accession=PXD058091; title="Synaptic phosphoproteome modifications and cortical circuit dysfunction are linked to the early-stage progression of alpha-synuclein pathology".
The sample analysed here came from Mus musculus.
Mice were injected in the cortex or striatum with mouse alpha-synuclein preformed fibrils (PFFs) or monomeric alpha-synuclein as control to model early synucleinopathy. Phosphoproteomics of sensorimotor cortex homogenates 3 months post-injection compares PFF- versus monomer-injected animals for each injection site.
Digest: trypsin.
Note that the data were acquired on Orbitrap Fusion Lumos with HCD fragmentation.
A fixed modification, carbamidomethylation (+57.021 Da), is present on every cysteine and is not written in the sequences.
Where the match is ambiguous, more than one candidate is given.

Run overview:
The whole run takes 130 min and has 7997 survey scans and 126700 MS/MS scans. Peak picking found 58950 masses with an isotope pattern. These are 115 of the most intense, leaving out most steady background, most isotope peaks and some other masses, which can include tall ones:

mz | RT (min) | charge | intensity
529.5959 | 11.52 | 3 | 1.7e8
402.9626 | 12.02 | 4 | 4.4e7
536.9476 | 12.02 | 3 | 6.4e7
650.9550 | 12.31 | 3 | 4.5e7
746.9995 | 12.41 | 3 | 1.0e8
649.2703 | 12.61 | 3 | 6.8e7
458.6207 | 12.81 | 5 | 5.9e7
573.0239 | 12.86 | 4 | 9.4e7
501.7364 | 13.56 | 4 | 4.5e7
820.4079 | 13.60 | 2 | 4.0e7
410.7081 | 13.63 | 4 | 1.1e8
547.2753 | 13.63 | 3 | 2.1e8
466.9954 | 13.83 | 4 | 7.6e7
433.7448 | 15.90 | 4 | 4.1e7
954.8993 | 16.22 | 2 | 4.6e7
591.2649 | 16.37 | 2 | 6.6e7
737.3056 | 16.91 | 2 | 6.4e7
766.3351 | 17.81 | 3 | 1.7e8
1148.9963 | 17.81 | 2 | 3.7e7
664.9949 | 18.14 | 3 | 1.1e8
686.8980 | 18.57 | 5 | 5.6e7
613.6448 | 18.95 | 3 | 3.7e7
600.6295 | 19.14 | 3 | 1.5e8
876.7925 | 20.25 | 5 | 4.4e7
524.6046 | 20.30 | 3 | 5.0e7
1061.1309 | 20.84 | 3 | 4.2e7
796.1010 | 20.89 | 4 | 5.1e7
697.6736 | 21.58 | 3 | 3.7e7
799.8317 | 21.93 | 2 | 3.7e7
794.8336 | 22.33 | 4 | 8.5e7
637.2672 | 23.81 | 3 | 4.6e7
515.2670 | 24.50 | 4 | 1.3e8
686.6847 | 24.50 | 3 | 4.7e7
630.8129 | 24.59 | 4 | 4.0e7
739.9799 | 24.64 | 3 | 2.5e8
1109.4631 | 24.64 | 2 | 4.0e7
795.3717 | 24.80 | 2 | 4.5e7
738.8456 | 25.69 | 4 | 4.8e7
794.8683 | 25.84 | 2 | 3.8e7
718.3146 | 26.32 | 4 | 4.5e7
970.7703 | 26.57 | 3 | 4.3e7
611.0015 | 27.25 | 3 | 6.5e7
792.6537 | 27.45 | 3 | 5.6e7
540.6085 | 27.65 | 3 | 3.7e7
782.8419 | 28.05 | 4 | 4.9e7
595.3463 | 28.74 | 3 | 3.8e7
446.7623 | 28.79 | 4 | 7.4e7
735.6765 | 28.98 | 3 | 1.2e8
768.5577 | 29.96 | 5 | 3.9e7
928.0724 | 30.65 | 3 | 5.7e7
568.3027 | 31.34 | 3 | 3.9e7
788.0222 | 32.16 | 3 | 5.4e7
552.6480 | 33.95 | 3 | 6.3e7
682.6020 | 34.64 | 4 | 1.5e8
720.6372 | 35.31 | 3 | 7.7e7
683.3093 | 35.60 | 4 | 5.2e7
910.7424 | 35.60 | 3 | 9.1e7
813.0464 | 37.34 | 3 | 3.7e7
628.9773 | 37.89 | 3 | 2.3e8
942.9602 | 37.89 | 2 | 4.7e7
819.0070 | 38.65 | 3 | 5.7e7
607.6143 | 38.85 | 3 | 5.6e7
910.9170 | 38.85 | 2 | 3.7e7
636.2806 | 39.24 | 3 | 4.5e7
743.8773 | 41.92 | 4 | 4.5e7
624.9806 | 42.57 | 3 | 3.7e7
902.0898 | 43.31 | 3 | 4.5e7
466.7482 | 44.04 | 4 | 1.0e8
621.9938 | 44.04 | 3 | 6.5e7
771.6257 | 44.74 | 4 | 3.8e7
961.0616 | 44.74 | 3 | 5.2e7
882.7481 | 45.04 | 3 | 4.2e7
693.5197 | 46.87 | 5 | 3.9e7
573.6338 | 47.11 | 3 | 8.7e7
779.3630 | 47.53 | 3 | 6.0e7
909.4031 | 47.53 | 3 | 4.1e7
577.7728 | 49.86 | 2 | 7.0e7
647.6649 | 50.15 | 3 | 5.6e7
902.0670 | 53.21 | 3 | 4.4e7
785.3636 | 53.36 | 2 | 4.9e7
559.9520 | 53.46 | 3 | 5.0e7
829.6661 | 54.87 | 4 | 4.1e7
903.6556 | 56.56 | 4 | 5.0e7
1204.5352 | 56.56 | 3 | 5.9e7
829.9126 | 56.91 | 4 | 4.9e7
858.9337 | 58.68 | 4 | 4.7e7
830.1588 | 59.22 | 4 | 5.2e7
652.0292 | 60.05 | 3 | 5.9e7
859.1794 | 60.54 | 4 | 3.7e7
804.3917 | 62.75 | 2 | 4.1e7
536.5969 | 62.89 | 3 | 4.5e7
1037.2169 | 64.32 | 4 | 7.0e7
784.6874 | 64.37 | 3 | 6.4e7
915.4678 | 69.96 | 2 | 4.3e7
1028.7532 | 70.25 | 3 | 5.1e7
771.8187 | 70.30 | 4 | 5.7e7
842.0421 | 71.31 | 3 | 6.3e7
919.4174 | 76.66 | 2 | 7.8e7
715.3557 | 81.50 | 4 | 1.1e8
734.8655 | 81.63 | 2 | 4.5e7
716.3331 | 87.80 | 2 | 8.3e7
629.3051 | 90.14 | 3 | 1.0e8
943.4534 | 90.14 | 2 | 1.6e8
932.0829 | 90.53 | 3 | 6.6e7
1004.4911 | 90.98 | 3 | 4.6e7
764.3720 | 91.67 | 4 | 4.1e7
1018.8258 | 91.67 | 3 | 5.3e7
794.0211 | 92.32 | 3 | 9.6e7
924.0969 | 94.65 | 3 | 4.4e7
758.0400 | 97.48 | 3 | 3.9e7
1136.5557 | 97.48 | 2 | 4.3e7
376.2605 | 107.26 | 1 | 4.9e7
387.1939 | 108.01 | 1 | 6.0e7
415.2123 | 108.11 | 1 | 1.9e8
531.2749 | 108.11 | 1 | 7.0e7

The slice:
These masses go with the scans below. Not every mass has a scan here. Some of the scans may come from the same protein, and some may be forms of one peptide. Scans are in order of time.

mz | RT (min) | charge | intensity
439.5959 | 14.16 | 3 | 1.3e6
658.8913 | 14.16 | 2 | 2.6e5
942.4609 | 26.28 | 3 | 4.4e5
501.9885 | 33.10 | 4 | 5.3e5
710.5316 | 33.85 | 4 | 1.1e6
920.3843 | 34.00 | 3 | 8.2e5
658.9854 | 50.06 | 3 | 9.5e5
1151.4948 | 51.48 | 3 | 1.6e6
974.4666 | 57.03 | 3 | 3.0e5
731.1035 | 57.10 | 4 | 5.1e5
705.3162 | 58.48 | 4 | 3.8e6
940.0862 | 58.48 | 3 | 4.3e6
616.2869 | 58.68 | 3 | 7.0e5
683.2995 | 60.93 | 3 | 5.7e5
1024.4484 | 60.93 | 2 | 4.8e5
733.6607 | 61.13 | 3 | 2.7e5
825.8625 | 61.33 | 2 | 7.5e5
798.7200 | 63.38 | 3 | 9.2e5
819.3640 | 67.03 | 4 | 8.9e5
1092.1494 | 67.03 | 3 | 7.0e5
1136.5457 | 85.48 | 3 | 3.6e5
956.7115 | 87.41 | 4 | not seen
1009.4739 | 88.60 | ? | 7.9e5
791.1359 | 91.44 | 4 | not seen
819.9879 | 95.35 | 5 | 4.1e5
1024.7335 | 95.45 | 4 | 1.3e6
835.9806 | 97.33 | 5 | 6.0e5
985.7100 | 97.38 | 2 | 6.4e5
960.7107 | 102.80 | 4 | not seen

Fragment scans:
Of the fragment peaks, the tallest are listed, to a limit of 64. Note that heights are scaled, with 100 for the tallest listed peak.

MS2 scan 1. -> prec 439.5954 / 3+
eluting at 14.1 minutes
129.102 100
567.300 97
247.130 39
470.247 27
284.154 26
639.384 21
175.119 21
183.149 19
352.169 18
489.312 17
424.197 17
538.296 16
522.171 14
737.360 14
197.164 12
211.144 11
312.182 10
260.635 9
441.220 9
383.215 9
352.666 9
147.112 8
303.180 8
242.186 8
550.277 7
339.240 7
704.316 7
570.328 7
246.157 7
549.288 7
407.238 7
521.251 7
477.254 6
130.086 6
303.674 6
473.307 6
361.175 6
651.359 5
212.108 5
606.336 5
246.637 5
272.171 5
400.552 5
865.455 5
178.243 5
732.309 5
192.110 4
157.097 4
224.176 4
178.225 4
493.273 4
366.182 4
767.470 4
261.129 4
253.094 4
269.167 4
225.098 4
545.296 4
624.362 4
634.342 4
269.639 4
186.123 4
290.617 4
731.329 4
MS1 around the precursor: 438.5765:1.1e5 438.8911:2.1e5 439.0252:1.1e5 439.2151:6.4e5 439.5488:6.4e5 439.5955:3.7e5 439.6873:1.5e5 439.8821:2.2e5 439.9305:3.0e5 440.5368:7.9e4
What it could be:
1) KIPLKPS[+79.9663]PTKK (confidence 98%)
From: Phosphatidylinositol 4-phosphate 5-kinase type-1 alpha (Pip5k1a, P70182)
Identified fragments:
y(1)-H2O	129.102
y(6)-H3PO4	639.384
y(9)-H3PO4++	489.312
y(9)++	538.296
y(6)	737.360
y(1)	147.112
b(2)	242.186
b(3)	339.240
y(1)-NH3	130.086
y(4)	473.307
y(7)	865.455
b(2)-H2O	224.176
y(7)-H3PO4	767.470

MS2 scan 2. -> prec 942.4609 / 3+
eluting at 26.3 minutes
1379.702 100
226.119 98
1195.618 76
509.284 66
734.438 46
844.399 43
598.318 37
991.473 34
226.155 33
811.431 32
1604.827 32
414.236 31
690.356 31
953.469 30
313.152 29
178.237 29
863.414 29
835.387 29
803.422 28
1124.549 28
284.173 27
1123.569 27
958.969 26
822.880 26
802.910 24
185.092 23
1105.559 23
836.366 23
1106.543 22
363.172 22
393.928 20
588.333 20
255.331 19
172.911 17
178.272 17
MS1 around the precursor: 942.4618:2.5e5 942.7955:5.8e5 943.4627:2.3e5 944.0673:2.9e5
What it could be:
1) AVKDTLS[+79.9663]NPQSPQPSPYNSPKPQHK (confidence 50%)
2) AVKDT[+79.9663]LSNPQSPQPSPYNSPKPQHK (confidence 30%)
3) AVKDTLSNPQS[+79.9663]PQPSPYNSPKPQHK (confidence 10%)
Same sequence; the site is what is uncertain.
From: E3 ubiquitin-protein ligase NEDD4-like (Nedd4l, Q8CFI0)
Identified fragments for the first candidate:
y(12)	1379.702
PQ internal	226.119
y(10)	1195.618
y(4)	509.284
y(6)	734.438
y(10)++	598.318
PK internal	226.155
b(8)-H3PO4	811.431
y(14)	1604.827
b(4)	414.236
y(12)++	690.356
PQS internal	313.152
y(2)	284.173
b(11)-H3PO4	1123.569
y(17)++	958.969
y(14)++	802.910
SP internal	185.092

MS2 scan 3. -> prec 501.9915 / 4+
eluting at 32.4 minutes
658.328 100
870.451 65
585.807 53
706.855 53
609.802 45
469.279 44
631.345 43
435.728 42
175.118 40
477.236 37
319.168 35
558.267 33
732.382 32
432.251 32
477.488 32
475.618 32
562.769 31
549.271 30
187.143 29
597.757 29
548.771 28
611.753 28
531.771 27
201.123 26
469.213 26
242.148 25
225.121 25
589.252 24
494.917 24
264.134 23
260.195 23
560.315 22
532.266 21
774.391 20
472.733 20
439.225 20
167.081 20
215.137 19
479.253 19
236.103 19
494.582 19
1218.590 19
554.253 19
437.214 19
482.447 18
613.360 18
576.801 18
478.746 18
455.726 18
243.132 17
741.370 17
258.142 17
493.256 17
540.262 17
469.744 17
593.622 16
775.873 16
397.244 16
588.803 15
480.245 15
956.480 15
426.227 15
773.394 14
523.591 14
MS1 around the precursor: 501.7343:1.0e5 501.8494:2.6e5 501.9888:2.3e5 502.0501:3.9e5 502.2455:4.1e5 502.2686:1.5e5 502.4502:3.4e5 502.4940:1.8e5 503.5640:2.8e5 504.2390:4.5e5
What it could be:
1) IQPSS[+79.9663]PPPNHPSNHLFR (confidence 95%)
From: Serine/threonine-protein kinase SIK3 (Sik3, Q6P4S6)
Identified fragments:
y(11)++	658.328
y(7)	870.451
y(12)++	706.855
y(10)++	609.802
y(7)++	435.728
y(1)	175.118
precursor-H3PO4++++	477.488
PSNHL internal	549.271
b(2)	242.148
b(2)-NH3	225.121
y(11)+++	439.225
y(10)	1218.590
y(13)-H3PO4++	741.370
b(4)	426.227
y(6)	773.394

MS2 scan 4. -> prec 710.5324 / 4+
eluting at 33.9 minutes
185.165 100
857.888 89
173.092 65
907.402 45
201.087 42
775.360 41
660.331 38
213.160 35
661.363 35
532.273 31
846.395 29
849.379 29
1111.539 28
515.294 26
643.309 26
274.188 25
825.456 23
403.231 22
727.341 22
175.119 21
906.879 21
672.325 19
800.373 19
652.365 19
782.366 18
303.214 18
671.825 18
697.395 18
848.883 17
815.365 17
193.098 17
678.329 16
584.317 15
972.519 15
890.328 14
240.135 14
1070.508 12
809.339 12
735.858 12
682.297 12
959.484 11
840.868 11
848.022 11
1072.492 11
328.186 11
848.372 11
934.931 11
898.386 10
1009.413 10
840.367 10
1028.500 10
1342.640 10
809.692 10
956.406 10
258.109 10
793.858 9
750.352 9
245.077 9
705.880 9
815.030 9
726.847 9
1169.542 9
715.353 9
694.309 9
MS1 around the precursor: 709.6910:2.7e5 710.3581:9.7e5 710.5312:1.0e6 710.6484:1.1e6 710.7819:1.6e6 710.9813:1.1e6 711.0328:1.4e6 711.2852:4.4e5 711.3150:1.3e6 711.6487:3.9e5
What it could be:
1) AEGYEKTDDVS[+79.9663]EKT[+79.9663]S[+79.9663]LADQEEVR (confidence 75%)
2) AEGYEKT[+79.9663]DDVS[+79.9663]EKTS[+79.9663]LADQEEVR (confidence 10%)
3) none of these (confidence 15%)
Same sequence; the site is what is uncertain.
From: Phospholipid-transporting ATPase IA (Atp8a1, P70704), if the peptide is right
Identified fragments for the first candidate:
a(2)	173.092
b(2)	201.087
y(6)	775.360
y(5)	660.331
y(4)	532.273
y(7)	846.395
y(5)-NH3	643.309
y(2)	274.188
y(3)	403.231
y(1)	175.119
y(8)	959.484
b(9)	1009.413
y(9)-H3PO4	1028.500
b(3)	258.109

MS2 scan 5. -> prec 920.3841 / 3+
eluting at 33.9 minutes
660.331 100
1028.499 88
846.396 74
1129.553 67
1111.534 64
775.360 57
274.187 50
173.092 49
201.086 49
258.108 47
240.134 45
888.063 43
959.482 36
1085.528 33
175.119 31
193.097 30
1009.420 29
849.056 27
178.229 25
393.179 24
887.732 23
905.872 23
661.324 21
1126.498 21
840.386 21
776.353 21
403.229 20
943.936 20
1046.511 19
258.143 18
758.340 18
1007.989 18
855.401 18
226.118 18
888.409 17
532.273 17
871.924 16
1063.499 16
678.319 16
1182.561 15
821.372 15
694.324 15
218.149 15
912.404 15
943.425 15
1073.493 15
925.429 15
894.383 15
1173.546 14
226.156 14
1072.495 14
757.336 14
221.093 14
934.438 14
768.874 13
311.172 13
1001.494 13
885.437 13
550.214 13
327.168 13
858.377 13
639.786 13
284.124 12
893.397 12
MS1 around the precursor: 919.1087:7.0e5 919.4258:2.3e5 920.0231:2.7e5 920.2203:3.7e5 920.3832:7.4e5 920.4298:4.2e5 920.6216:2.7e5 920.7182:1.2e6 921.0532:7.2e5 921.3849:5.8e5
What it could be:
1) AEGYEKTDDVS[+79.9663]EKTS[+79.9663]LADQEEVR (confidence 65%)
2) AEGYEKTDDVS[+79.9663]EKT[+79.9663]SLADQEEVR (confidence 30%)
Same sequence; the site is what is uncertain.
From: Phospholipid-transporting ATPase IA (Atp8a1, P70704)
Identified fragments for the first candidate:
y(5)	660.331
y(9)-H3PO4	1028.499
y(7)	846.396
y(10)-H3PO4	1129.553
y(6)	775.360
y(2)	274.187
a(2)	173.092
b(2)	201.086
b(3)	258.108
EK-H2O internal	240.134
precursor-H3PO4+++ M+1	888.063
y(8)	959.482
y(1)	175.119
GY-CO internal	193.097
b(9)	1009.420
precursor-H3PO4+++	887.732
y(3)	403.229
EK internal	258.143
y(6)-NH3	758.340
y(4)	532.273
b(8)	894.383
GY internal	221.093
b(5)	550.214

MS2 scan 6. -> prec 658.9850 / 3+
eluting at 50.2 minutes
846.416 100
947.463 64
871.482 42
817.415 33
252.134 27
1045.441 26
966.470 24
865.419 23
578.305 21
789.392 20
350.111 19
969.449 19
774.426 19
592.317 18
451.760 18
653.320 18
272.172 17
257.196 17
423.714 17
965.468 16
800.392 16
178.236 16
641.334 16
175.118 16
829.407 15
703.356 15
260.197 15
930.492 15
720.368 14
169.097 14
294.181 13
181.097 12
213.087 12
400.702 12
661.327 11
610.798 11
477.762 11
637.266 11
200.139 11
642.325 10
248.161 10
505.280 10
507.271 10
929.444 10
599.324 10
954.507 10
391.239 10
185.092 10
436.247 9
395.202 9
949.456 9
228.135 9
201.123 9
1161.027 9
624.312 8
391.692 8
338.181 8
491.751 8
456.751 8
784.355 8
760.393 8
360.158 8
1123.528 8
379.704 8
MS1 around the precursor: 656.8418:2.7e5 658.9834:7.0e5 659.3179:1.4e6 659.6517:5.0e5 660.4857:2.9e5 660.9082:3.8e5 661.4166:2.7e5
What it could be:
1) KKSPDFNLTGS[+79.9663]QSNMLK (confidence 95%)
From: Glutamate receptor ionotropic, NMDA 2A (Grin2a, P35436)
Identified fragments:
y(8)-H3PO4	846.416
y(9)-H3PO4	947.463
b(7)	817.415
y(9)	1045.441
y(7)-H3PO4	789.392
y(5)	592.317
precursor-NH3+++	653.320
b(2)	257.196
y(8)-H3PO4++	423.714
b(7)-NH3	800.392
y(6)-NH3	703.356
y(2)	260.197
b(8)	930.492
y(6)	720.368
PD internal	213.087
b(7)-NH3++	400.702
y(12)-H3PO4++	661.327
NL-CO internal	200.139
y(4)	505.280
b(9)-H2O++	507.271
y(3)	391.239
SP internal	185.092
y(7)-H3PO4++	395.202
NL internal	228.135
b(8)-H2O++	456.751
b(14)-NH3++	784.355
PDF internal	360.158

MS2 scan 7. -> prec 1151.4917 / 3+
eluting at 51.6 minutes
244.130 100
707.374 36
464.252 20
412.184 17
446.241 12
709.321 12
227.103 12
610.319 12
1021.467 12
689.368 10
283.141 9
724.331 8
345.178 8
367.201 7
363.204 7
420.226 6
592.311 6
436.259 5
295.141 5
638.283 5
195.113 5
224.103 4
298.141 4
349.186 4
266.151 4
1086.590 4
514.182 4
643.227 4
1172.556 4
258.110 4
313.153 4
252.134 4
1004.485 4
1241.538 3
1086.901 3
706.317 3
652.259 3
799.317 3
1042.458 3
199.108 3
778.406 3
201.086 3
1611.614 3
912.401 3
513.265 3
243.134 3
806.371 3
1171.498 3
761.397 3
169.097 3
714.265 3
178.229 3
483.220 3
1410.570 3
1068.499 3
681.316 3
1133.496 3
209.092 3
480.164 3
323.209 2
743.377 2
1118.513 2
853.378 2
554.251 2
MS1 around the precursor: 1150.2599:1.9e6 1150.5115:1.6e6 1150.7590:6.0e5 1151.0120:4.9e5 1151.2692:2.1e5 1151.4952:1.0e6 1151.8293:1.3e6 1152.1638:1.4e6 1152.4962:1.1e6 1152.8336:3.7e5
What it could be:
1) LEEGVASDEEEAEGAEPGS[+79.9663]APGQEPEAPPPATPQ (confidence 45%)
2) LEEGVAS[+79.9663]DEEEAEGAEPGSAPGQEPEAPPPATPQ (confidence 15%)
3) none of these (confidence 40%)
Same sequence; the site is what is uncertain.
From: Myosin-14 (Myh14, Q6URW6), if the peptide is right
Identified fragments for the first candidate:
y(2)	244.130
y(7)	707.374
PPPAT internal	464.252
PGQE internal	412.184
y(2)-NH3	227.103
y(6)	610.319
y(7)-H2O	689.368
PGQ internal	283.141
y(3)	345.178
PPAT internal	367.201
APPP internal	363.204
y(6)-H2O	592.311
PP internal	195.113
AEP internal	298.141
APP internal	266.151
QE internal	258.110
y(10)	1004.485
b(12)-H2O	1241.538
TP internal	199.108
y(8)	778.406
EA internal	201.086
b(9)-H2O	912.401
y(5)	513.265
b(2)	243.134
y(8)-NH3	761.397
AP internal	169.097

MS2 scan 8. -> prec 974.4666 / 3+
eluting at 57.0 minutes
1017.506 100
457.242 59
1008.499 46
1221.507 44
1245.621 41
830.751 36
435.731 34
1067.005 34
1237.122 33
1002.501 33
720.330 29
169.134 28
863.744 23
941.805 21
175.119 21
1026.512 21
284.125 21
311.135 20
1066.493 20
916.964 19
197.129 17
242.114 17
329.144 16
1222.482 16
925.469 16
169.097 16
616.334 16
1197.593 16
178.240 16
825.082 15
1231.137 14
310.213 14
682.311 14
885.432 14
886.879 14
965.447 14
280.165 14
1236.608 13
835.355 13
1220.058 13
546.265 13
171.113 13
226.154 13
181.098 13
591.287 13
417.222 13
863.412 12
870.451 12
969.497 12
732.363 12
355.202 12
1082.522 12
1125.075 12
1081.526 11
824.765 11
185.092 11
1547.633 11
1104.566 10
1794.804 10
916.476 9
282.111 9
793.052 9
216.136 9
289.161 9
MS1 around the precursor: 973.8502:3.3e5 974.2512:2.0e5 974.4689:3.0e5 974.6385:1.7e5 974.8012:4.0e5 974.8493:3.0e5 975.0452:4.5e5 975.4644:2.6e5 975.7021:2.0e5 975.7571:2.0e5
What it could be:
1) GLYPGSSKPSPIYISSYSS[+79.9663]PAREQNR (confidence 75%)
2) GLYPGSSKPSPIYISSYS[+79.9663]SPAREQNR (confidence 5%)
3) none of these (confidence 20%)
Same sequence; the site is what is uncertain.
From: Plakophilin-4 (Pkp4, Q68FH0)
Identified fragments for the first candidate:
y(18)-H3PO4++	1017.506
PGSSK internal	457.242
y(23)-H3PO4++	1245.621
y(7)++	435.731
y(23)+++ M+1	863.744
precursor-H3PO4+++	941.805
y(1)	175.119
y(9)-H3PO4	1026.512
y(18)++	1066.493
PGS internal	242.114
PGSS internal	329.144
y(16)-H3PO4++	925.469
y(16)-H2O++	965.447
y(4)	546.265
b(2)	171.113
y(3)	417.222
y(23)+++	863.412
y(7)	870.451
y(20)-H3PO4++	1125.075
y(2)	289.161

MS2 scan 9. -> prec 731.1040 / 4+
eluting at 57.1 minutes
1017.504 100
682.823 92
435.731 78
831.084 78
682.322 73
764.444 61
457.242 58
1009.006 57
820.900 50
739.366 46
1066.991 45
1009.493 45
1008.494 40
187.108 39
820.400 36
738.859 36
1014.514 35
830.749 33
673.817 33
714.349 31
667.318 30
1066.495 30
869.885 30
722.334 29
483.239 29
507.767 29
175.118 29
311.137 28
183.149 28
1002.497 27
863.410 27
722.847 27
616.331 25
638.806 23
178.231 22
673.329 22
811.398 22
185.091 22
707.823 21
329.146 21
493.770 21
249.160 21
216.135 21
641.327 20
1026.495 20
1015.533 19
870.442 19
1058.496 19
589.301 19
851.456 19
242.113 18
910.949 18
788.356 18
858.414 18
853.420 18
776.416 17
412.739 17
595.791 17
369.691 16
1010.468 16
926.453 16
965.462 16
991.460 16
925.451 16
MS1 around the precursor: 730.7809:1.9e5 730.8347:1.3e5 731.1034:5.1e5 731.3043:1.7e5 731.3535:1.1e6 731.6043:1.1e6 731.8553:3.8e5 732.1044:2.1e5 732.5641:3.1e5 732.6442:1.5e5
What it could be:
1) GLYPGSSKPSPIYISSYSS[+79.9663]PAREQNR (confidence 40%)
2) GLYPGSSKPSPIYISS[+79.9663]YSSPAREQNR (confidence 35%)
3) GLYPGSSKPSPIYISSYS[+79.9663]SPAREQNR (confidence 15%)
4) none of these (confidence 10%)
Same sequence; the site is what is uncertain.
From: Plakophilin-4 (Pkp4, Q68FH0)
Identified fragments for the first candidate:
y(18)-H3PO4++	1017.504
y(12)-H3PO4++ M+1	682.823
y(7)++	435.731
y(12)-H3PO4++	682.322
PGSSK internal	457.242
y(14)-H3PO4++ M+1	820.900
y(13)-H3PO4++ M+1	739.366
y(18)++ M+1	1066.991
y(14)-H3PO4++	820.400
y(13)-H3PO4++	738.859
y(18)++	1066.495
y(1)	175.118
y(23)+++	863.410
y(11)-H3PO4++	638.806
PGSS internal	329.146
PGS internal	242.113
y(7)-NH3	853.420

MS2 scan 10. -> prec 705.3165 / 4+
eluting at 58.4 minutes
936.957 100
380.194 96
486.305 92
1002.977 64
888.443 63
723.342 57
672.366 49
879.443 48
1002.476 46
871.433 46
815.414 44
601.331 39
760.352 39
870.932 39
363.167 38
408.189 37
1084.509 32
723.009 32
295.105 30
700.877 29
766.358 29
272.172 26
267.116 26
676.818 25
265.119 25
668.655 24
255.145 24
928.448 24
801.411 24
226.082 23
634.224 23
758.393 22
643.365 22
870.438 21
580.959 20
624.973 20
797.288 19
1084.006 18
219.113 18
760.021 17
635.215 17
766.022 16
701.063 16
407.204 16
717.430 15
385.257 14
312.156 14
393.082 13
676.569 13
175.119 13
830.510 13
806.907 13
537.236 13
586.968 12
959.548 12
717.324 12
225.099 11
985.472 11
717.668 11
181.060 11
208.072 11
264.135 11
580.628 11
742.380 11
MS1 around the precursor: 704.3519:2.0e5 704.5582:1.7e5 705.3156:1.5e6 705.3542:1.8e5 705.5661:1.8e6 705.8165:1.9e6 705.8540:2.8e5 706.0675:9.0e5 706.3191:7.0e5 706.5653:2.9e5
What it could be:
1) QNS[+79.9663]LEYMDQNDDRLKSEADTLPR (confidence 99%)
From: Hepatic and glial cell adhesion molecule (Hepacam, Q640R3)
Identified fragments:
y(16)++	936.957
y(4)	486.305
y(17)++ M+1	1002.977
y(8)	888.443
y(18)+++ M+1	723.342
y(6)	672.366
y(15)++	879.443
y(17)++	1002.476
y(15)-NH3++ M+1	871.433
y(14)++	815.414
y(5)	601.331
y(15)-NH3++	870.932
y(18)++ M+1	1084.509
y(18)+++	723.009
y(12)++	700.877
y(19)+++ M+1	766.358
y(2)	272.172
y(17)+++	668.655
y(2)-NH3	255.145
y(16)-NH3++	928.448
y(7)	801.411
b(2)-NH3	226.082
b(5)-H2O	634.224
y(13)++	758.393
y(11)++	643.365
y(8)-H2O	870.438
y(16)+++	624.973
b(6)-H2O	797.288
y(18)++	1084.006
y(19)+++	766.022
precursor-NH3++++	701.063
y(3)	385.257
b(3)-NH3	393.082
y(1)	175.119
y(14)-NH3++	806.907
LEYM internal	537.236
b(6)-H3PO4	717.324
b(2)-H2O	225.099

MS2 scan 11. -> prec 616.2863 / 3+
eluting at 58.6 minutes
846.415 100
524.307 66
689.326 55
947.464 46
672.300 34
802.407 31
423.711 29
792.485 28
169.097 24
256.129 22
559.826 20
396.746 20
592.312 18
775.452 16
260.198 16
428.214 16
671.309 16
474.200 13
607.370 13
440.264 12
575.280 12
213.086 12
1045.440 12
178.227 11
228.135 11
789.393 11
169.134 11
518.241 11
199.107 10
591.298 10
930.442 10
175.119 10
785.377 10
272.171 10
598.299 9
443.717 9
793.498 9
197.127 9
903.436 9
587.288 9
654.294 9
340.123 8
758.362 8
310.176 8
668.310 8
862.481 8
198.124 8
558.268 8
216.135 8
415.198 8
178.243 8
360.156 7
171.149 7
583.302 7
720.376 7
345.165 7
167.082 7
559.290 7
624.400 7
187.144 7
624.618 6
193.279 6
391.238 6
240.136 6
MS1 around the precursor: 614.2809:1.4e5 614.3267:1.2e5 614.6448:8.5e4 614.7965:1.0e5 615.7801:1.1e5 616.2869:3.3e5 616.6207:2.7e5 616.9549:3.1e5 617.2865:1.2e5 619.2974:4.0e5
Compared with scan 6, this peptide measures about 128.10 Da lighter. The peaks in common include scan 6's y(2), y(3), y(5), y(6) and y(9). Shifted by that mass: that scan's b(7) to 689.326 (b(6) here), b(8) to 802.407 (b(7) here).
What it could be:
1) KSPDFNLTGS[+79.9663]QSNMLK (confidence 99%)
From: Glutamate receptor ionotropic, NMDA 2A (Grin2a, P35436)
Identified fragments:
y(8)-H3PO4	846.415
b(6)	689.326
y(9)-H3PO4	947.464
b(6)-NH3	672.300
b(7)	802.407
y(8)-H3PO4++	423.711
y(5)	592.312
y(2)	260.198
b(4)	428.214
b(6)-H2O	671.309
PDFN internal	474.200
b(5)	575.280
PD internal	213.086
y(9)	1045.440
NL internal	228.135
y(7)-H3PO4	789.393
b(2)-NH3	199.107
b(7)-NH3	785.377
b(8)-NH3++	443.717
b(2)-H2O	198.124
b(2)	216.135
PDF internal	360.156
y(6)	720.376
b(6)++	345.165
y(3)	391.238

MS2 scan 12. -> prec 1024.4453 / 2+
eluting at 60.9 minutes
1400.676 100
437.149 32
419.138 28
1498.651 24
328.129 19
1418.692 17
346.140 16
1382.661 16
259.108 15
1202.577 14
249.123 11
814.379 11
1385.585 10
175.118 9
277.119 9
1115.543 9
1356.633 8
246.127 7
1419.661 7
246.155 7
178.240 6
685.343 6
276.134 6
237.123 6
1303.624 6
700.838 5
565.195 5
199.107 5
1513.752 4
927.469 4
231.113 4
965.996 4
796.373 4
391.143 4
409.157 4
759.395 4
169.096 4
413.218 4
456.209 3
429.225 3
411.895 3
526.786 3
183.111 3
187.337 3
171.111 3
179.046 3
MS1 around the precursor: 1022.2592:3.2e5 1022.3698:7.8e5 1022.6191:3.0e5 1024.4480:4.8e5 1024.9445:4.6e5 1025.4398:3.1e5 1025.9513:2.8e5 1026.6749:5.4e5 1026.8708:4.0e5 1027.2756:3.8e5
What it could be:
1) EFCIPTSSTIEQQNS[+79.9663]AR (confidence 99%)
From: Mu-type opioid receptor (Oprm1, P42866)
Identified fragments:
y(13)-H3PO4	1400.676
b(3)	437.149
b(3)-H2O	419.138
y(13)	1498.651
b(2)-H2O	259.108
y(11)-H3PO4	1202.577
a(2)	249.123
y(7)-H3PO4	814.379
y(1)	175.118
b(2)	277.119
y(10)-H3PO4	1115.543
y(2)	246.155
y(6)-H3PO4	685.343
y(12)-H3PO4	1303.624
y(13)-H3PO4++	700.838
PT internal	199.107
y(14)-H3PO4	1513.752
y(8)-H3PO4	927.469
a(3)	409.157
y(4)-H3PO4	429.225
PT-CO internal	171.111

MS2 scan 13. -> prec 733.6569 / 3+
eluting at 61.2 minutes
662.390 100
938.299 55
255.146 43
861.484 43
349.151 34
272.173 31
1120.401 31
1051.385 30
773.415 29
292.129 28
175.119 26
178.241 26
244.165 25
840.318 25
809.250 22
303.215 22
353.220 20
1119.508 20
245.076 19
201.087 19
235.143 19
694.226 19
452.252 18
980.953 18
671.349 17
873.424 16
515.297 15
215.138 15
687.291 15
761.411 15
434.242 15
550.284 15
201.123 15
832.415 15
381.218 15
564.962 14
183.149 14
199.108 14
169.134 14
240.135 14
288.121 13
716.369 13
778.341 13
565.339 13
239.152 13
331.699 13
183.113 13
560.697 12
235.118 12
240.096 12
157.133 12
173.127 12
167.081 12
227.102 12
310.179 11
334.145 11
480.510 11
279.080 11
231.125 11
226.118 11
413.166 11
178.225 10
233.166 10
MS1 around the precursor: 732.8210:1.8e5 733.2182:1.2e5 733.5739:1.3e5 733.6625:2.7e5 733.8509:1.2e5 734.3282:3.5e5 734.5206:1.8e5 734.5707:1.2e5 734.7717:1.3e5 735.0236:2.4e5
What it could be:
1) HY[+79.9663]SPEDELSAEAQPIAAYK (confidence 55%)
2) HYS[+79.9663]PEDELSAEAQPIAAYK (confidence 35%)
Same sequence; the site is what is uncertain.
From: AP2 associated kinase 1 (Aak1, A0A571BEI2)
Identified fragments for the first candidate:
y(6)	662.390
b(7)	938.299
y(8)	861.484
b(9)-H2O	1120.401
b(8)	1051.385
y(7)-NH3	773.415
b(6)	809.250
PIAA internal	353.220
b(5)	694.226
y(4)	452.252
y(4)-H2O	434.242
y(3)	381.218
SAE internal	288.121
y(5)	565.339
y(6)++	331.699
b(9)-H2O++	560.697
y(2)	310.179

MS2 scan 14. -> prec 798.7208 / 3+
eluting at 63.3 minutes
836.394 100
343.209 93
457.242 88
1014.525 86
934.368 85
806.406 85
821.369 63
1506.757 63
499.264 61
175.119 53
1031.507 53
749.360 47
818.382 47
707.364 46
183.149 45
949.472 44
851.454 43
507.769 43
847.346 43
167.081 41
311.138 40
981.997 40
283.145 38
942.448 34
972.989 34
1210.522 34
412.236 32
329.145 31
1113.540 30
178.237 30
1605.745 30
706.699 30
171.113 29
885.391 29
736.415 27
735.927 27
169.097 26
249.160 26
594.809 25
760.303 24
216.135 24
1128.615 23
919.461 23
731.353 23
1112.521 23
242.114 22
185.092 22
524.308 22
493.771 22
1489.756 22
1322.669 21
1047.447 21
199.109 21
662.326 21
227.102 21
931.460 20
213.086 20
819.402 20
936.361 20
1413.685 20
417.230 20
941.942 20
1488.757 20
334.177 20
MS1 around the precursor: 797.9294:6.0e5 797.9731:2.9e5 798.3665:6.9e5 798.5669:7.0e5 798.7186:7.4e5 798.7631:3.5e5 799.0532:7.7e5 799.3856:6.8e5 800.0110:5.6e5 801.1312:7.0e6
What it could be:
1) GLYPGSSKPSPIYISSYSS[+79.9663]PAR (confidence 95%)
From: Plakophilin-4 (Pkp4, Q68FH0)
Identified fragments:
y(8)-H3PO4	836.394
y(3)	343.209
PGSSK internal	457.242
y(8)	934.368
y(14)-H3PO4	1506.757
y(5)-H3PO4	499.264
y(1)	175.119
y(7)-H3PO4	749.360
y(9)-H3PO4	949.472
y(19)-H3PO4++	981.997
y(10)	1210.522
PGSS internal	329.145
b(2)	171.113
y(6)	760.303
y(20)++	1112.521
PGS internal	242.114
y(12)-H3PO4	1322.669
y(9)	1047.447
b(3)	334.177

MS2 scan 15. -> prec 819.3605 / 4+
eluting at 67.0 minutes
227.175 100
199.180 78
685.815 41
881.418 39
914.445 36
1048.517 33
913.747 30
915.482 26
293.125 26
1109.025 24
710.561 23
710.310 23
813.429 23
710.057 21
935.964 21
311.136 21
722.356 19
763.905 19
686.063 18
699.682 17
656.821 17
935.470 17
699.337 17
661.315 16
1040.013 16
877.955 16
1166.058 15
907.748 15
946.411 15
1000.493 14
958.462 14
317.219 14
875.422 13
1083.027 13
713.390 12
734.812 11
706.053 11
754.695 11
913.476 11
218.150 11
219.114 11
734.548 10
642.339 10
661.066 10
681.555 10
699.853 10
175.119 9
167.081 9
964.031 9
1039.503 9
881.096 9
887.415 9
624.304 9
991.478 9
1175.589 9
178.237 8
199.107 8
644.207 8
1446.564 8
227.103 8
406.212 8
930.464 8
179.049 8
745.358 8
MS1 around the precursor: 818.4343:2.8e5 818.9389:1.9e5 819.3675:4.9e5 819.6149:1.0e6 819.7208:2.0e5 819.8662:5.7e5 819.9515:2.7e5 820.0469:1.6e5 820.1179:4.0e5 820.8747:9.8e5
What it could be:
1) LLLPGS[+79.9663]S[+79.9663]PSS[+79.9663]PEDEVKDREGEVTASHGLK (confidence 45%)
2) LLLPGSS[+79.9663]PS[+79.9663]S[+79.9663]PEDEVKDREGEVTASHGLK (confidence 35%)
3) LLLPGS[+79.9663]SPS[+79.9663]S[+79.9663]PEDEVKDREGEVTASHGLK (confidence 10%)
Same sequence; the site is what is uncertain.
From: Protein furry homolog (Fry, E9Q8I9)
Identified fragments for the first candidate:
b(2)	227.175
a(2)	199.180
b(9)-H3PO4	914.445
y(19)++	1048.517
y(15)++	813.429
y(17)++ M+1	935.964
y(14)++	763.905
y(17)++	935.470
y(19)-NH3++	1040.013
y(16)++	877.955
y(3)	317.219
y(20)-H3PO4++	1083.027
y(7)	713.390
y(26)++++	734.548
y(12)++	642.339
y(13)++	699.853
y(19)-H2O++	1039.503
y(18)-NH3++	991.478

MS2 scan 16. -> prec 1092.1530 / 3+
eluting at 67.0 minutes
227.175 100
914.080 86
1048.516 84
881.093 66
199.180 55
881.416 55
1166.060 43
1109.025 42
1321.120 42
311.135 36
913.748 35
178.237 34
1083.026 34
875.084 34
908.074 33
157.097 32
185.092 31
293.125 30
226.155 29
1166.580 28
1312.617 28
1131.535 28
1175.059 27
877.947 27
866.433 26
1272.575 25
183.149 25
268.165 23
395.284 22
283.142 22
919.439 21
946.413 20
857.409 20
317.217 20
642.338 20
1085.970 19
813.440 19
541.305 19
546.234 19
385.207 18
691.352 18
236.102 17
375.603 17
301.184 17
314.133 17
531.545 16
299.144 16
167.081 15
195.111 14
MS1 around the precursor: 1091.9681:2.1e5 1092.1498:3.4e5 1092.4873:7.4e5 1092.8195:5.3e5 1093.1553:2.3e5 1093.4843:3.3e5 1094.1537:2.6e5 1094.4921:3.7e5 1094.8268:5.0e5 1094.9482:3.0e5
What it could be:
1) LLLPGS[+79.9663]S[+79.9663]PSS[+79.9663]PEDEVKDREGEVTASHGLK (confidence 75%)
2) LLLPGSS[+79.9663]PS[+79.9663]S[+79.9663]PEDEVKDREGEVTASHGLK (confidence 10%)
3) none of these (confidence 15%)
Same sequence; the site is what is uncertain.
From: Protein furry homolog (Fry, E9Q8I9)
Identified fragments for the first candidate:
b(2)	227.175
y(19)++	1048.516
a(2)	199.180
y(20)-H3PO4++	1083.026
y(22)-H3PO4++	1175.059
y(16)++	877.947
LPG internal	268.165
y(3)	317.217
y(12)++	642.338
y(15)++	813.440
y(5)	541.305

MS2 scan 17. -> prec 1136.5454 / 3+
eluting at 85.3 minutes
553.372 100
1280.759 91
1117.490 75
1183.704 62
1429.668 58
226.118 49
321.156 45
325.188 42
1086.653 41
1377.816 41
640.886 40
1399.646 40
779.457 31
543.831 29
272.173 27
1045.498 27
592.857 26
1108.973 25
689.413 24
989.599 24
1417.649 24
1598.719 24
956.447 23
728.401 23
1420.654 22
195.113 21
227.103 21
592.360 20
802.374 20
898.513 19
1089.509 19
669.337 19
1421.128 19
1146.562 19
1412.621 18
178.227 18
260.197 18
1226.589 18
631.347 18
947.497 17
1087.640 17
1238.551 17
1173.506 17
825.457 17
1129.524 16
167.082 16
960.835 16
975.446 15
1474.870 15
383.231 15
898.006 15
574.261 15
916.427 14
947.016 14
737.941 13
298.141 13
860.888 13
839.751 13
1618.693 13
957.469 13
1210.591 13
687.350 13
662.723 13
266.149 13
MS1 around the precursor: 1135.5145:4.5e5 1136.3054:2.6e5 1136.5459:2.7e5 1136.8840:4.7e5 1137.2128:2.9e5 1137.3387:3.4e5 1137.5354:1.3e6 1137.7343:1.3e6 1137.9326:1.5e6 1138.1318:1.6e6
What it could be:
1) YSVHSIDTAATSTT[+79.9663]PPGS[+79.9663]PPPPPPLPEPPVLK (confidence 50%)
2) YSVHSIDTAATS[+79.9663]TTPPGS[+79.9663]PPPPPPLPEPPVLK (confidence 20%)
3) YSVHSIDTAATST[+79.9663]TPPGS[+79.9663]PPPPPPLPEPPVLK (confidence 15%)
4) none of these (confidence 15%)
Same sequence; the site is what is uncertain.
From: Death-inducer obliterator 1 (Dido1, Q8C9B9)
Identified fragments for the first candidate:
y(5)	553.372
y(12)	1280.759
y(11)	1183.704
y(10)	1086.653
y(13)	1377.816
y(12)++	640.886
y(7)	779.457
y(10)++	543.831
b(10)	1045.498
y(11)++ M+1	592.857
y(13)++	689.413
y(9)	989.599
b(14)-H3PO4	1417.649
b(9)-H2O	956.447
PP internal	195.113
PE internal	227.103
y(11)++	592.360
b(7)	802.374
y(18)-H3PO4++ M+1	898.513
b(6)-H2O	669.337
b(11)	1146.562
y(2)	260.197
PPPLPE internal	631.347
y(14)	1474.870
y(18)-H3PO4++	898.006
b(5)	574.261
y(18)++	947.016
y(14)++	737.941
b(6)	687.350

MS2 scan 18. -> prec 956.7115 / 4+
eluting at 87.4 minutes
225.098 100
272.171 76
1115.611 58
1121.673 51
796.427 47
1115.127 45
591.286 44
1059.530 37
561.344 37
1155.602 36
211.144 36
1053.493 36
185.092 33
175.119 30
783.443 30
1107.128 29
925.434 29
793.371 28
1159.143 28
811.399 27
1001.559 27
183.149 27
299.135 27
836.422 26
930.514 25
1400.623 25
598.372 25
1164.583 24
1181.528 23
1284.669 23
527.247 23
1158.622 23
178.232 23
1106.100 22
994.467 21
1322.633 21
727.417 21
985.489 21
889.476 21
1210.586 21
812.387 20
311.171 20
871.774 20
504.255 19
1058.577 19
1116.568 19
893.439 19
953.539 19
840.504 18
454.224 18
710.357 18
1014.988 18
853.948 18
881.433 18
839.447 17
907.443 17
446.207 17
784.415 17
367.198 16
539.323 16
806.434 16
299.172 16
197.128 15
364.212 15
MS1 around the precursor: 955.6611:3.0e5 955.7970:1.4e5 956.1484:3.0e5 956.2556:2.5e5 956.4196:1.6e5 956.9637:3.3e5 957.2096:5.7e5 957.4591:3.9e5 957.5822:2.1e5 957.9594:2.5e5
What it could be:
1) SHPSLSTTNQQMS[+79.9663]PIIQS[+79.9663]VGSTSSSPALLGIREPR (confidence 25%)
2) SHPSLSTTNQQMS[+79.9663]PIIQSVGSTSSS[+79.9663]PALLGIREPR (confidence 15%)
3) SHPSLSTTNQQMS[+79.9663]PIIQSVGS[+79.9663]TSSSPALLGIREPR (confidence 10%)
4) SHPSLSTTNQQMS[+79.9663]PIIQSVGSTS[+79.9663]SSPALLGIREPR (confidence 5%)
5) none of these (confidence 45%)
Same sequence; the site is what is uncertain.
From: Plakophilin-4 (Pkp4, Q68FH0), if the peptide is right
Identified fragments for the first candidate:
b(2)	225.098
y(2)	272.171
y(10)	1121.673
b(11)++	591.286
y(20)-NH3++	1059.530
y(10)++	561.344
PI internal	211.144
b(10)	1053.493
PS internal	185.092
y(1)	175.119
b(9)	925.434
b(8)-H2O	793.371
b(8)	811.399
PI-CO internal	183.149
b(26)++	1400.623
y(22)-NH3++	1164.583
b(10)++	527.247
y(6)	727.417
b(5)-H2O	504.255
y(7)	840.504
b(9)-H2O++	454.224
b(7)	710.357
b(9)-H2O	907.443
y(6)++	364.212

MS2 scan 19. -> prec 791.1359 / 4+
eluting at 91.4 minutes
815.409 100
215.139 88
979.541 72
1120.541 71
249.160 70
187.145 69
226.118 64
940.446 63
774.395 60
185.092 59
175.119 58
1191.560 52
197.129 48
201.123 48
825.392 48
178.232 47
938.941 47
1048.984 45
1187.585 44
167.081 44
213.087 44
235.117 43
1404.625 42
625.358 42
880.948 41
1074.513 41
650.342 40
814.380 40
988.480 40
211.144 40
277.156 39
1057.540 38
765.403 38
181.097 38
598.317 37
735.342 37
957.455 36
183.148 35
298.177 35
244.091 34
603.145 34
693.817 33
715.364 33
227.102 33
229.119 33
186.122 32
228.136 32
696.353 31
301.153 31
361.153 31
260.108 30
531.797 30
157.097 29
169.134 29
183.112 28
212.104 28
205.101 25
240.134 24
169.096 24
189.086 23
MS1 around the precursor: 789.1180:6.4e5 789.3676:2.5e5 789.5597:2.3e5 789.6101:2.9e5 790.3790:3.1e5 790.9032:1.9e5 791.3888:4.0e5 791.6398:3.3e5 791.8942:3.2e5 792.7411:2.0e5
What it could be:
1) ITELDKDLEEVTMQLQDT[+79.9663]PEKTTYIK (confidence 85%)
2) none of these (confidence 15%)
From: Gamma-aminobutyric acid type B receptor subunit 2 (Gabbr2, Q80T41)
Identified fragments:
b(7)	815.409
b(2)	215.139
y(8)	979.541
a(2)	187.145
b(2)-H2O	197.129
y(15)++	938.941
y(5)	625.358
y(13)-NH3++	814.380
y(16)++	988.480
b(9)	1057.540
y(11)-NH3++	693.817
TMQ internal	361.153
y(9)-H3PO4++	531.797

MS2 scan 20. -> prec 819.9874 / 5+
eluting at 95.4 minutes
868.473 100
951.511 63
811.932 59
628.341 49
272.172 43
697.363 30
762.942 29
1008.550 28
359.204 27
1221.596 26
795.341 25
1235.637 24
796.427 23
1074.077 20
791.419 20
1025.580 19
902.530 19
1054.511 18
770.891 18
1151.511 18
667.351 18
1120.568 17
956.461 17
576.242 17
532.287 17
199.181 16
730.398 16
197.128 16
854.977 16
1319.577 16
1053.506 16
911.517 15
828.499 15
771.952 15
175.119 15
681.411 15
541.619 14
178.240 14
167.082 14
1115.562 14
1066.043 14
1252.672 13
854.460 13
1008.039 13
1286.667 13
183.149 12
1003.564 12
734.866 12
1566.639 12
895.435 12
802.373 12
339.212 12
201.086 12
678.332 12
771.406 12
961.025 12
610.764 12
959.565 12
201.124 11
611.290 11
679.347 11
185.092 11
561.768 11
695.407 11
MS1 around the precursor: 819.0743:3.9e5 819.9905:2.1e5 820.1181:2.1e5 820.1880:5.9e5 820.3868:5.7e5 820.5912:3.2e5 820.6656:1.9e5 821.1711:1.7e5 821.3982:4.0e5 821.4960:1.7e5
What it could be:
1) RLS[+79.9663]LQLPILHHAYLPSIGGVDASCVS[+79.9663]PCVS[+79.9663]PTASPR (confidence 98%)
From: Gamma-aminobutyric acid type B receptor subunit 2 (Gabbr2, Q80T41)
Identified fragments:
b(14)++	868.473
b(16)-H2O++	951.511
b(13)++	811.932
y(6)	628.341
y(2)	272.172
y(7)-H3PO4	697.363
b(13)-H3PO4++	762.942
b(17)-NH3++	1008.550
y(3)	359.204
y(7)	795.341
y(8)-H3PO4	796.427
b(19)++	1074.077
b(6)	791.419
y(10)-H3PO4 M+1	1054.511
y(9)-H3PO4	956.461
y(10)++	576.242
b(12)++	730.398
y(12)-H3PO4	1319.577
y(10)-H3PO4	1053.506
b(16)-H3PO4++	911.517
y(1)	175.119
b(12)-H3PO4++	681.411
b(13)+++	541.619
PS-H2O internal	167.082
y(14)-H3PO4	1566.639
b(3)-H3PO4	339.212
b(5)	678.332
y(11)-H3PO4++	610.764
SI internal	201.124
PS internal	185.092

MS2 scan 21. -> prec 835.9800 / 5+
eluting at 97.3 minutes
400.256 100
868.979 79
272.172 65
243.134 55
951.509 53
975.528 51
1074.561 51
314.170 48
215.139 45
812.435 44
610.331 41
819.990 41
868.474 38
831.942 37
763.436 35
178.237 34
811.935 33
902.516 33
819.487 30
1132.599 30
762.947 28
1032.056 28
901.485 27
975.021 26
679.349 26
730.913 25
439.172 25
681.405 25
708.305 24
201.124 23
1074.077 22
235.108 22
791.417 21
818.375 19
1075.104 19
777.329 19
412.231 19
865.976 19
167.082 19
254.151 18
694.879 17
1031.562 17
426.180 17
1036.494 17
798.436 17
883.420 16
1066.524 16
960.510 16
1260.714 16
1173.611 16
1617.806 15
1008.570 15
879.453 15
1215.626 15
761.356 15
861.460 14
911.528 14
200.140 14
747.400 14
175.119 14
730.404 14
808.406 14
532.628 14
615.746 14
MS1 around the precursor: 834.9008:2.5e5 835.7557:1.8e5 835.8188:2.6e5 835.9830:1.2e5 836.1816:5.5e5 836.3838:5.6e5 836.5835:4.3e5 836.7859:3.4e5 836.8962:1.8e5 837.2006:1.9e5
Relative to scan 20, the neutral mass is about 79.96 Da heavier. Shared peaks include that scan's b(6), b(12)++, b(13)++, b(14)++, b(19)++, y(1) and y(2). Moved by the same mass: that scan's y(3) to 439.172, y(6) to 708.305.
What it could be:
1) RLS[+79.9663]LQLPILHHAYLPSIGGVDASCVS[+79.9663]PCVS[+79.9663]PTAS[+79.9663]PR (confidence 60%)
2) RLS[+79.9663]LQLPILHHAYLPSIGGVDAS[+79.9663]CVSPCVS[+79.9663]PTAS[+79.9663]PR (confidence 10%)
3) none of these (confidence 30%)
Same sequence; the site is what is uncertain.
From: Gamma-aminobutyric acid type B receptor subunit 2 (Gabbr2, Q80T41), if the peptide is right
Identified fragments for the first candidate:
b(14)++ M+1	868.979
y(2)	272.172
b(16)-H2O++	951.509
b(13)++ M+1	812.435
y(6)-H3PO4	610.331
b(14)-H3PO4++ M+1	819.990
b(14)++	868.474
b(13)++	811.935
b(14)-H3PO4++	819.487
b(13)-H3PO4++	762.947
y(3)	439.172
b(12)-H3PO4++	681.405
y(6)	708.305
b(19)++	1074.077
b(6)	791.417
y(7)-H3PO4	777.329
y(4)-H3PO4	412.231
b(11)++	694.879
b(16)++	960.510
b(16)-H3PO4++	911.528
y(1)	175.119
b(12)++	730.404

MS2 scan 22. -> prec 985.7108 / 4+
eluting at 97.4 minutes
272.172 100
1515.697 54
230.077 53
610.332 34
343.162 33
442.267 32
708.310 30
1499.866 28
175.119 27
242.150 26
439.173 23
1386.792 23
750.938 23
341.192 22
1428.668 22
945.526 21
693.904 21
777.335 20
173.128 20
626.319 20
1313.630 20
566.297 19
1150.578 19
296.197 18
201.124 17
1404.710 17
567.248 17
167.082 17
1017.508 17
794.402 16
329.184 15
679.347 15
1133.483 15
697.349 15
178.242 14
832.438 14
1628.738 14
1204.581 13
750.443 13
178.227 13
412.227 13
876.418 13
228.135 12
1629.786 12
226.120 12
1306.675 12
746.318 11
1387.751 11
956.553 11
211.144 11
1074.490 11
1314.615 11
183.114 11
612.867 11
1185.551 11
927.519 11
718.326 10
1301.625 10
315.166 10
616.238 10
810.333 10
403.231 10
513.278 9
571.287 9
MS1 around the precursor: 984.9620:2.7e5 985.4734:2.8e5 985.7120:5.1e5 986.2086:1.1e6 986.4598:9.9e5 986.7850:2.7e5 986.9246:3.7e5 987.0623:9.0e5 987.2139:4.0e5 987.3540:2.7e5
What it could be:
1) LSLQLPILHHAYLPSIGGVDASCVS[+79.9663]PCVS[+79.9663]PTAS[+79.9663]PR (confidence 70%)
2) LSLQLPILHHAYLPSIGGVDAS[+79.9663]CVSPCVS[+79.9663]PTAS[+79.9663]PR (confidence 10%)
3) LSLQLPILHHAYLPS[+79.9663]IGGVDASCVSPCVS[+79.9663]PTAS[+79.9663]PR (confidence 5%)
Same sequence; the site is what is uncertain.
From: Gamma-aminobutyric acid type B receptor subunit 2 (Gabbr2, Q80T41)
Identified fragments for the first candidate:
y(2)	272.172
y(6)-H3PO4	610.332
GVDA internal	343.162
b(4)	442.267
y(6)	708.310
b(13)	1499.866
y(1)	175.119
LQ internal	242.150
y(3)	439.173
b(12)	1386.792
b(13)++ M+1	750.938
y(3)-H3PO4	341.192
b(12)++	693.904
y(7)-H3PO4	777.335
a(2)	173.128
b(3)-H2O	296.197
b(2)	201.124
y(10)-H3PO4++	567.248
SLQ internal	329.184
y(10)-H3PO4	1133.483
b(13)++	750.443
y(4)-H3PO4	412.227
IGG internal	228.135
LP internal	211.144
b(2)-H2O	183.114
SIGG internal	315.166
y(10)++	616.238
y(5)-H3PO4	513.278

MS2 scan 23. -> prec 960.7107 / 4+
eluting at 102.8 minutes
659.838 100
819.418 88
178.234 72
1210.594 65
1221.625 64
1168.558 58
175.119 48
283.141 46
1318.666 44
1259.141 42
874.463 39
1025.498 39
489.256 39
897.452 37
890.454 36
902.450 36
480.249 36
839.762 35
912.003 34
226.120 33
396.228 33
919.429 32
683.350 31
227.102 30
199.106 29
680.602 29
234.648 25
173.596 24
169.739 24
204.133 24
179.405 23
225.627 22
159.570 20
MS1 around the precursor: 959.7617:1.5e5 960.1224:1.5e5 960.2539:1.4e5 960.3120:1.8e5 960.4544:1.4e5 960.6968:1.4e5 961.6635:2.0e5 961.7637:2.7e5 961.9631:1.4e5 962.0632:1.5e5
What it could be:
1) IADFGFSNLFT[+79.9663]PGQLLKTWCGSPPYAAPELFEGK at M+1 (confidence 25%)
2) IADFGFS[+79.9663]NLFTPGQLLKTWCGSPPYAAPELFEGK at M+1 (confidence 10%)
3) IADFGFS[+79.9663]N[+0.9840]LFTPGQLLKTWCGSPPYAAPELFEGK (confidence 10%)
4) IADFGFSNLFTPGQLLKTWCGS[+79.9663]PPYAAPELFEGK at M+1 (confidence 10%)
5) none of these (confidence 45%)
From: Serine/threonine-protein kinase SIK3 (Sik3, Q6P4S6), if the peptide is right
Identified fragments for the first candidate:
y(12)++	659.838
y(7)	819.418
y(11)	1221.625
b(21)-H3PO4++	1168.558
PGQ internal	283.141
y(12)	1318.666
y(8)	890.454
y(4)	480.249
y(2)	204.133

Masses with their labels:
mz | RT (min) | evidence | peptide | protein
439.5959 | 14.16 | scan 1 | KIPLKPS[+79.9663]PTKK | Pip5k1a
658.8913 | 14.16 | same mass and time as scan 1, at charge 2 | KIPLKPS[+79.9663]PTKK | Pip5k1a
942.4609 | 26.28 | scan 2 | AVKDTLS[+79.9663]NPQSPQPSPYNSPKPQHK (site uncertain) | Nedd4l
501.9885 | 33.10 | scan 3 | IQPSS[+79.9663]PPPNHPSNHLFR | Sik3
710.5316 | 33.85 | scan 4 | AEGYEKTDDVS[+79.9663]EKT[+79.9663]S[+79.9663]LADQEEVR (uncertain) | Atp8a1, if the peptide is right
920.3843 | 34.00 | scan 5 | AEGYEKTDDVS[+79.9663]EKTS[+79.9663]LADQEEVR (site uncertain) | Atp8a1
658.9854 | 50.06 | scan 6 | KKSPDFNLTGS[+79.9663]QSNMLK | Grin2a
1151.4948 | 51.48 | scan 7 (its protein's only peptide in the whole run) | LEEGVASDEEEAEGAEPGS[+79.9663]APGQEPEAPPPATPQ (only a guess) | Myh14, if the peptide is right (rests on one peptide)
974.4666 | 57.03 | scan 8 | GLYPGSSKPSPIYISSYSS[+79.9663]PAREQNR (site uncertain) | Pkp4
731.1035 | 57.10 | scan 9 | GLYPGSSKPSPIYISSYSS[+79.9663]PAREQNR (site uncertain) | Pkp4
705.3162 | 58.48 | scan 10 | QNS[+79.9663]LEYMDQNDDRLKSEADTLPR | Hepacam
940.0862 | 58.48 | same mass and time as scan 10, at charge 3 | QNS[+79.9663]LEYMDQNDDRLKSEADTLPR | Hepacam
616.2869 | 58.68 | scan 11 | KSPDFNLTGS[+79.9663]QSNMLK | Grin2a
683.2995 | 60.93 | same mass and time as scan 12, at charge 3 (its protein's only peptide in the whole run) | EFCIPTSSTIEQQNS[+79.9663]AR | Oprm1 (rests on one peptide)
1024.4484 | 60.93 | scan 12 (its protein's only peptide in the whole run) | EFCIPTSSTIEQQNS[+79.9663]AR | Oprm1 (rests on one peptide)
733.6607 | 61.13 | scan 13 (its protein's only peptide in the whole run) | HY[+79.9663]SPEDELSAEAQPIAAYK (site uncertain) | Aak1 (rests on one peptide)
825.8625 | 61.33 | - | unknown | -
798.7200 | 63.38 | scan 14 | GLYPGSSKPSPIYISSYSS[+79.9663]PAR | Pkp4
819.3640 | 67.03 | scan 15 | LLLPGS[+79.9663]S[+79.9663]PSS[+79.9663]PEDEVKDREGEVTASHGLK (site uncertain) | Fry
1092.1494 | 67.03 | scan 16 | LLLPGS[+79.9663]S[+79.9663]PSS[+79.9663]PEDEVKDREGEVTASHGLK (site uncertain) | Fry
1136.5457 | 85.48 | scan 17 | YSVHSIDTAATSTT[+79.9663]PPGS[+79.9663]PPPPPPLPEPPVLK (site uncertain) | Dido1
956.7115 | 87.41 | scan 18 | SHPSLSTTNQQMS[+79.9663]PIIQS[+79.9663]VGSTSSSPALLGIREPR (only a guess) | Pkp4, if the peptide is right
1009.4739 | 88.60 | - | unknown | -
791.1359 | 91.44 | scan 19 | ITELDKDLEEVTMQLQDT[+79.9663]PEKTTYIK | Gabbr2
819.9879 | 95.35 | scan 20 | RLS[+79.9663]LQLPILHHAYLPSIGGVDASCVS[+79.9663]PCVS[+79.9663]PTASPR | Gabbr2
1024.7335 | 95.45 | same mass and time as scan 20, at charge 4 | RLS[+79.9663]LQLPILHHAYLPSIGGVDASCVS[+79.9663]PCVS[+79.9663]PTASPR | Gabbr2
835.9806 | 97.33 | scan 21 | RLS[+79.9663]LQLPILHHAYLPSIGGVDASCVS[+79.9663]PCVS[+79.9663]PTAS[+79.9663]PR (uncertain) | Gabbr2, if the peptide is right
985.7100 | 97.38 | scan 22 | LSLQLPILHHAYLPSIGGVDASCVS[+79.9663]PCVS[+79.9663]PTAS[+79.9663]PR (site uncertain) | Gabbr2
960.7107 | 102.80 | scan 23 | IADFGFSNLFT[+79.9663]PGQLLKTWCGSPPYAAPELFEGK at M+1 (only a guess) | Sik3, if the peptide is right

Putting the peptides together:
- Scans 6 and 11: 2 peptides of Glutamate receptor ionotropic, NMDA 2A (Grin2a, P35436). These scans cover residues 880-896 of its 1464 residues.
- Scans 8, 9 and 14: 2 peptides of Plakophilin-4 (Pkp4, Q68FH0). These scans cover residues 1081-1106 of its 1190 residues. Scan 18 may belong here too.
- Scans 19, 20 and 22: 3 peptides of Gamma-aminobutyric acid type B receptor subunit 2 (Gabbr2, Q80T41). These scans cover residues 801-826 and 890-925 of its 940 residues. Scan 21 may belong here too.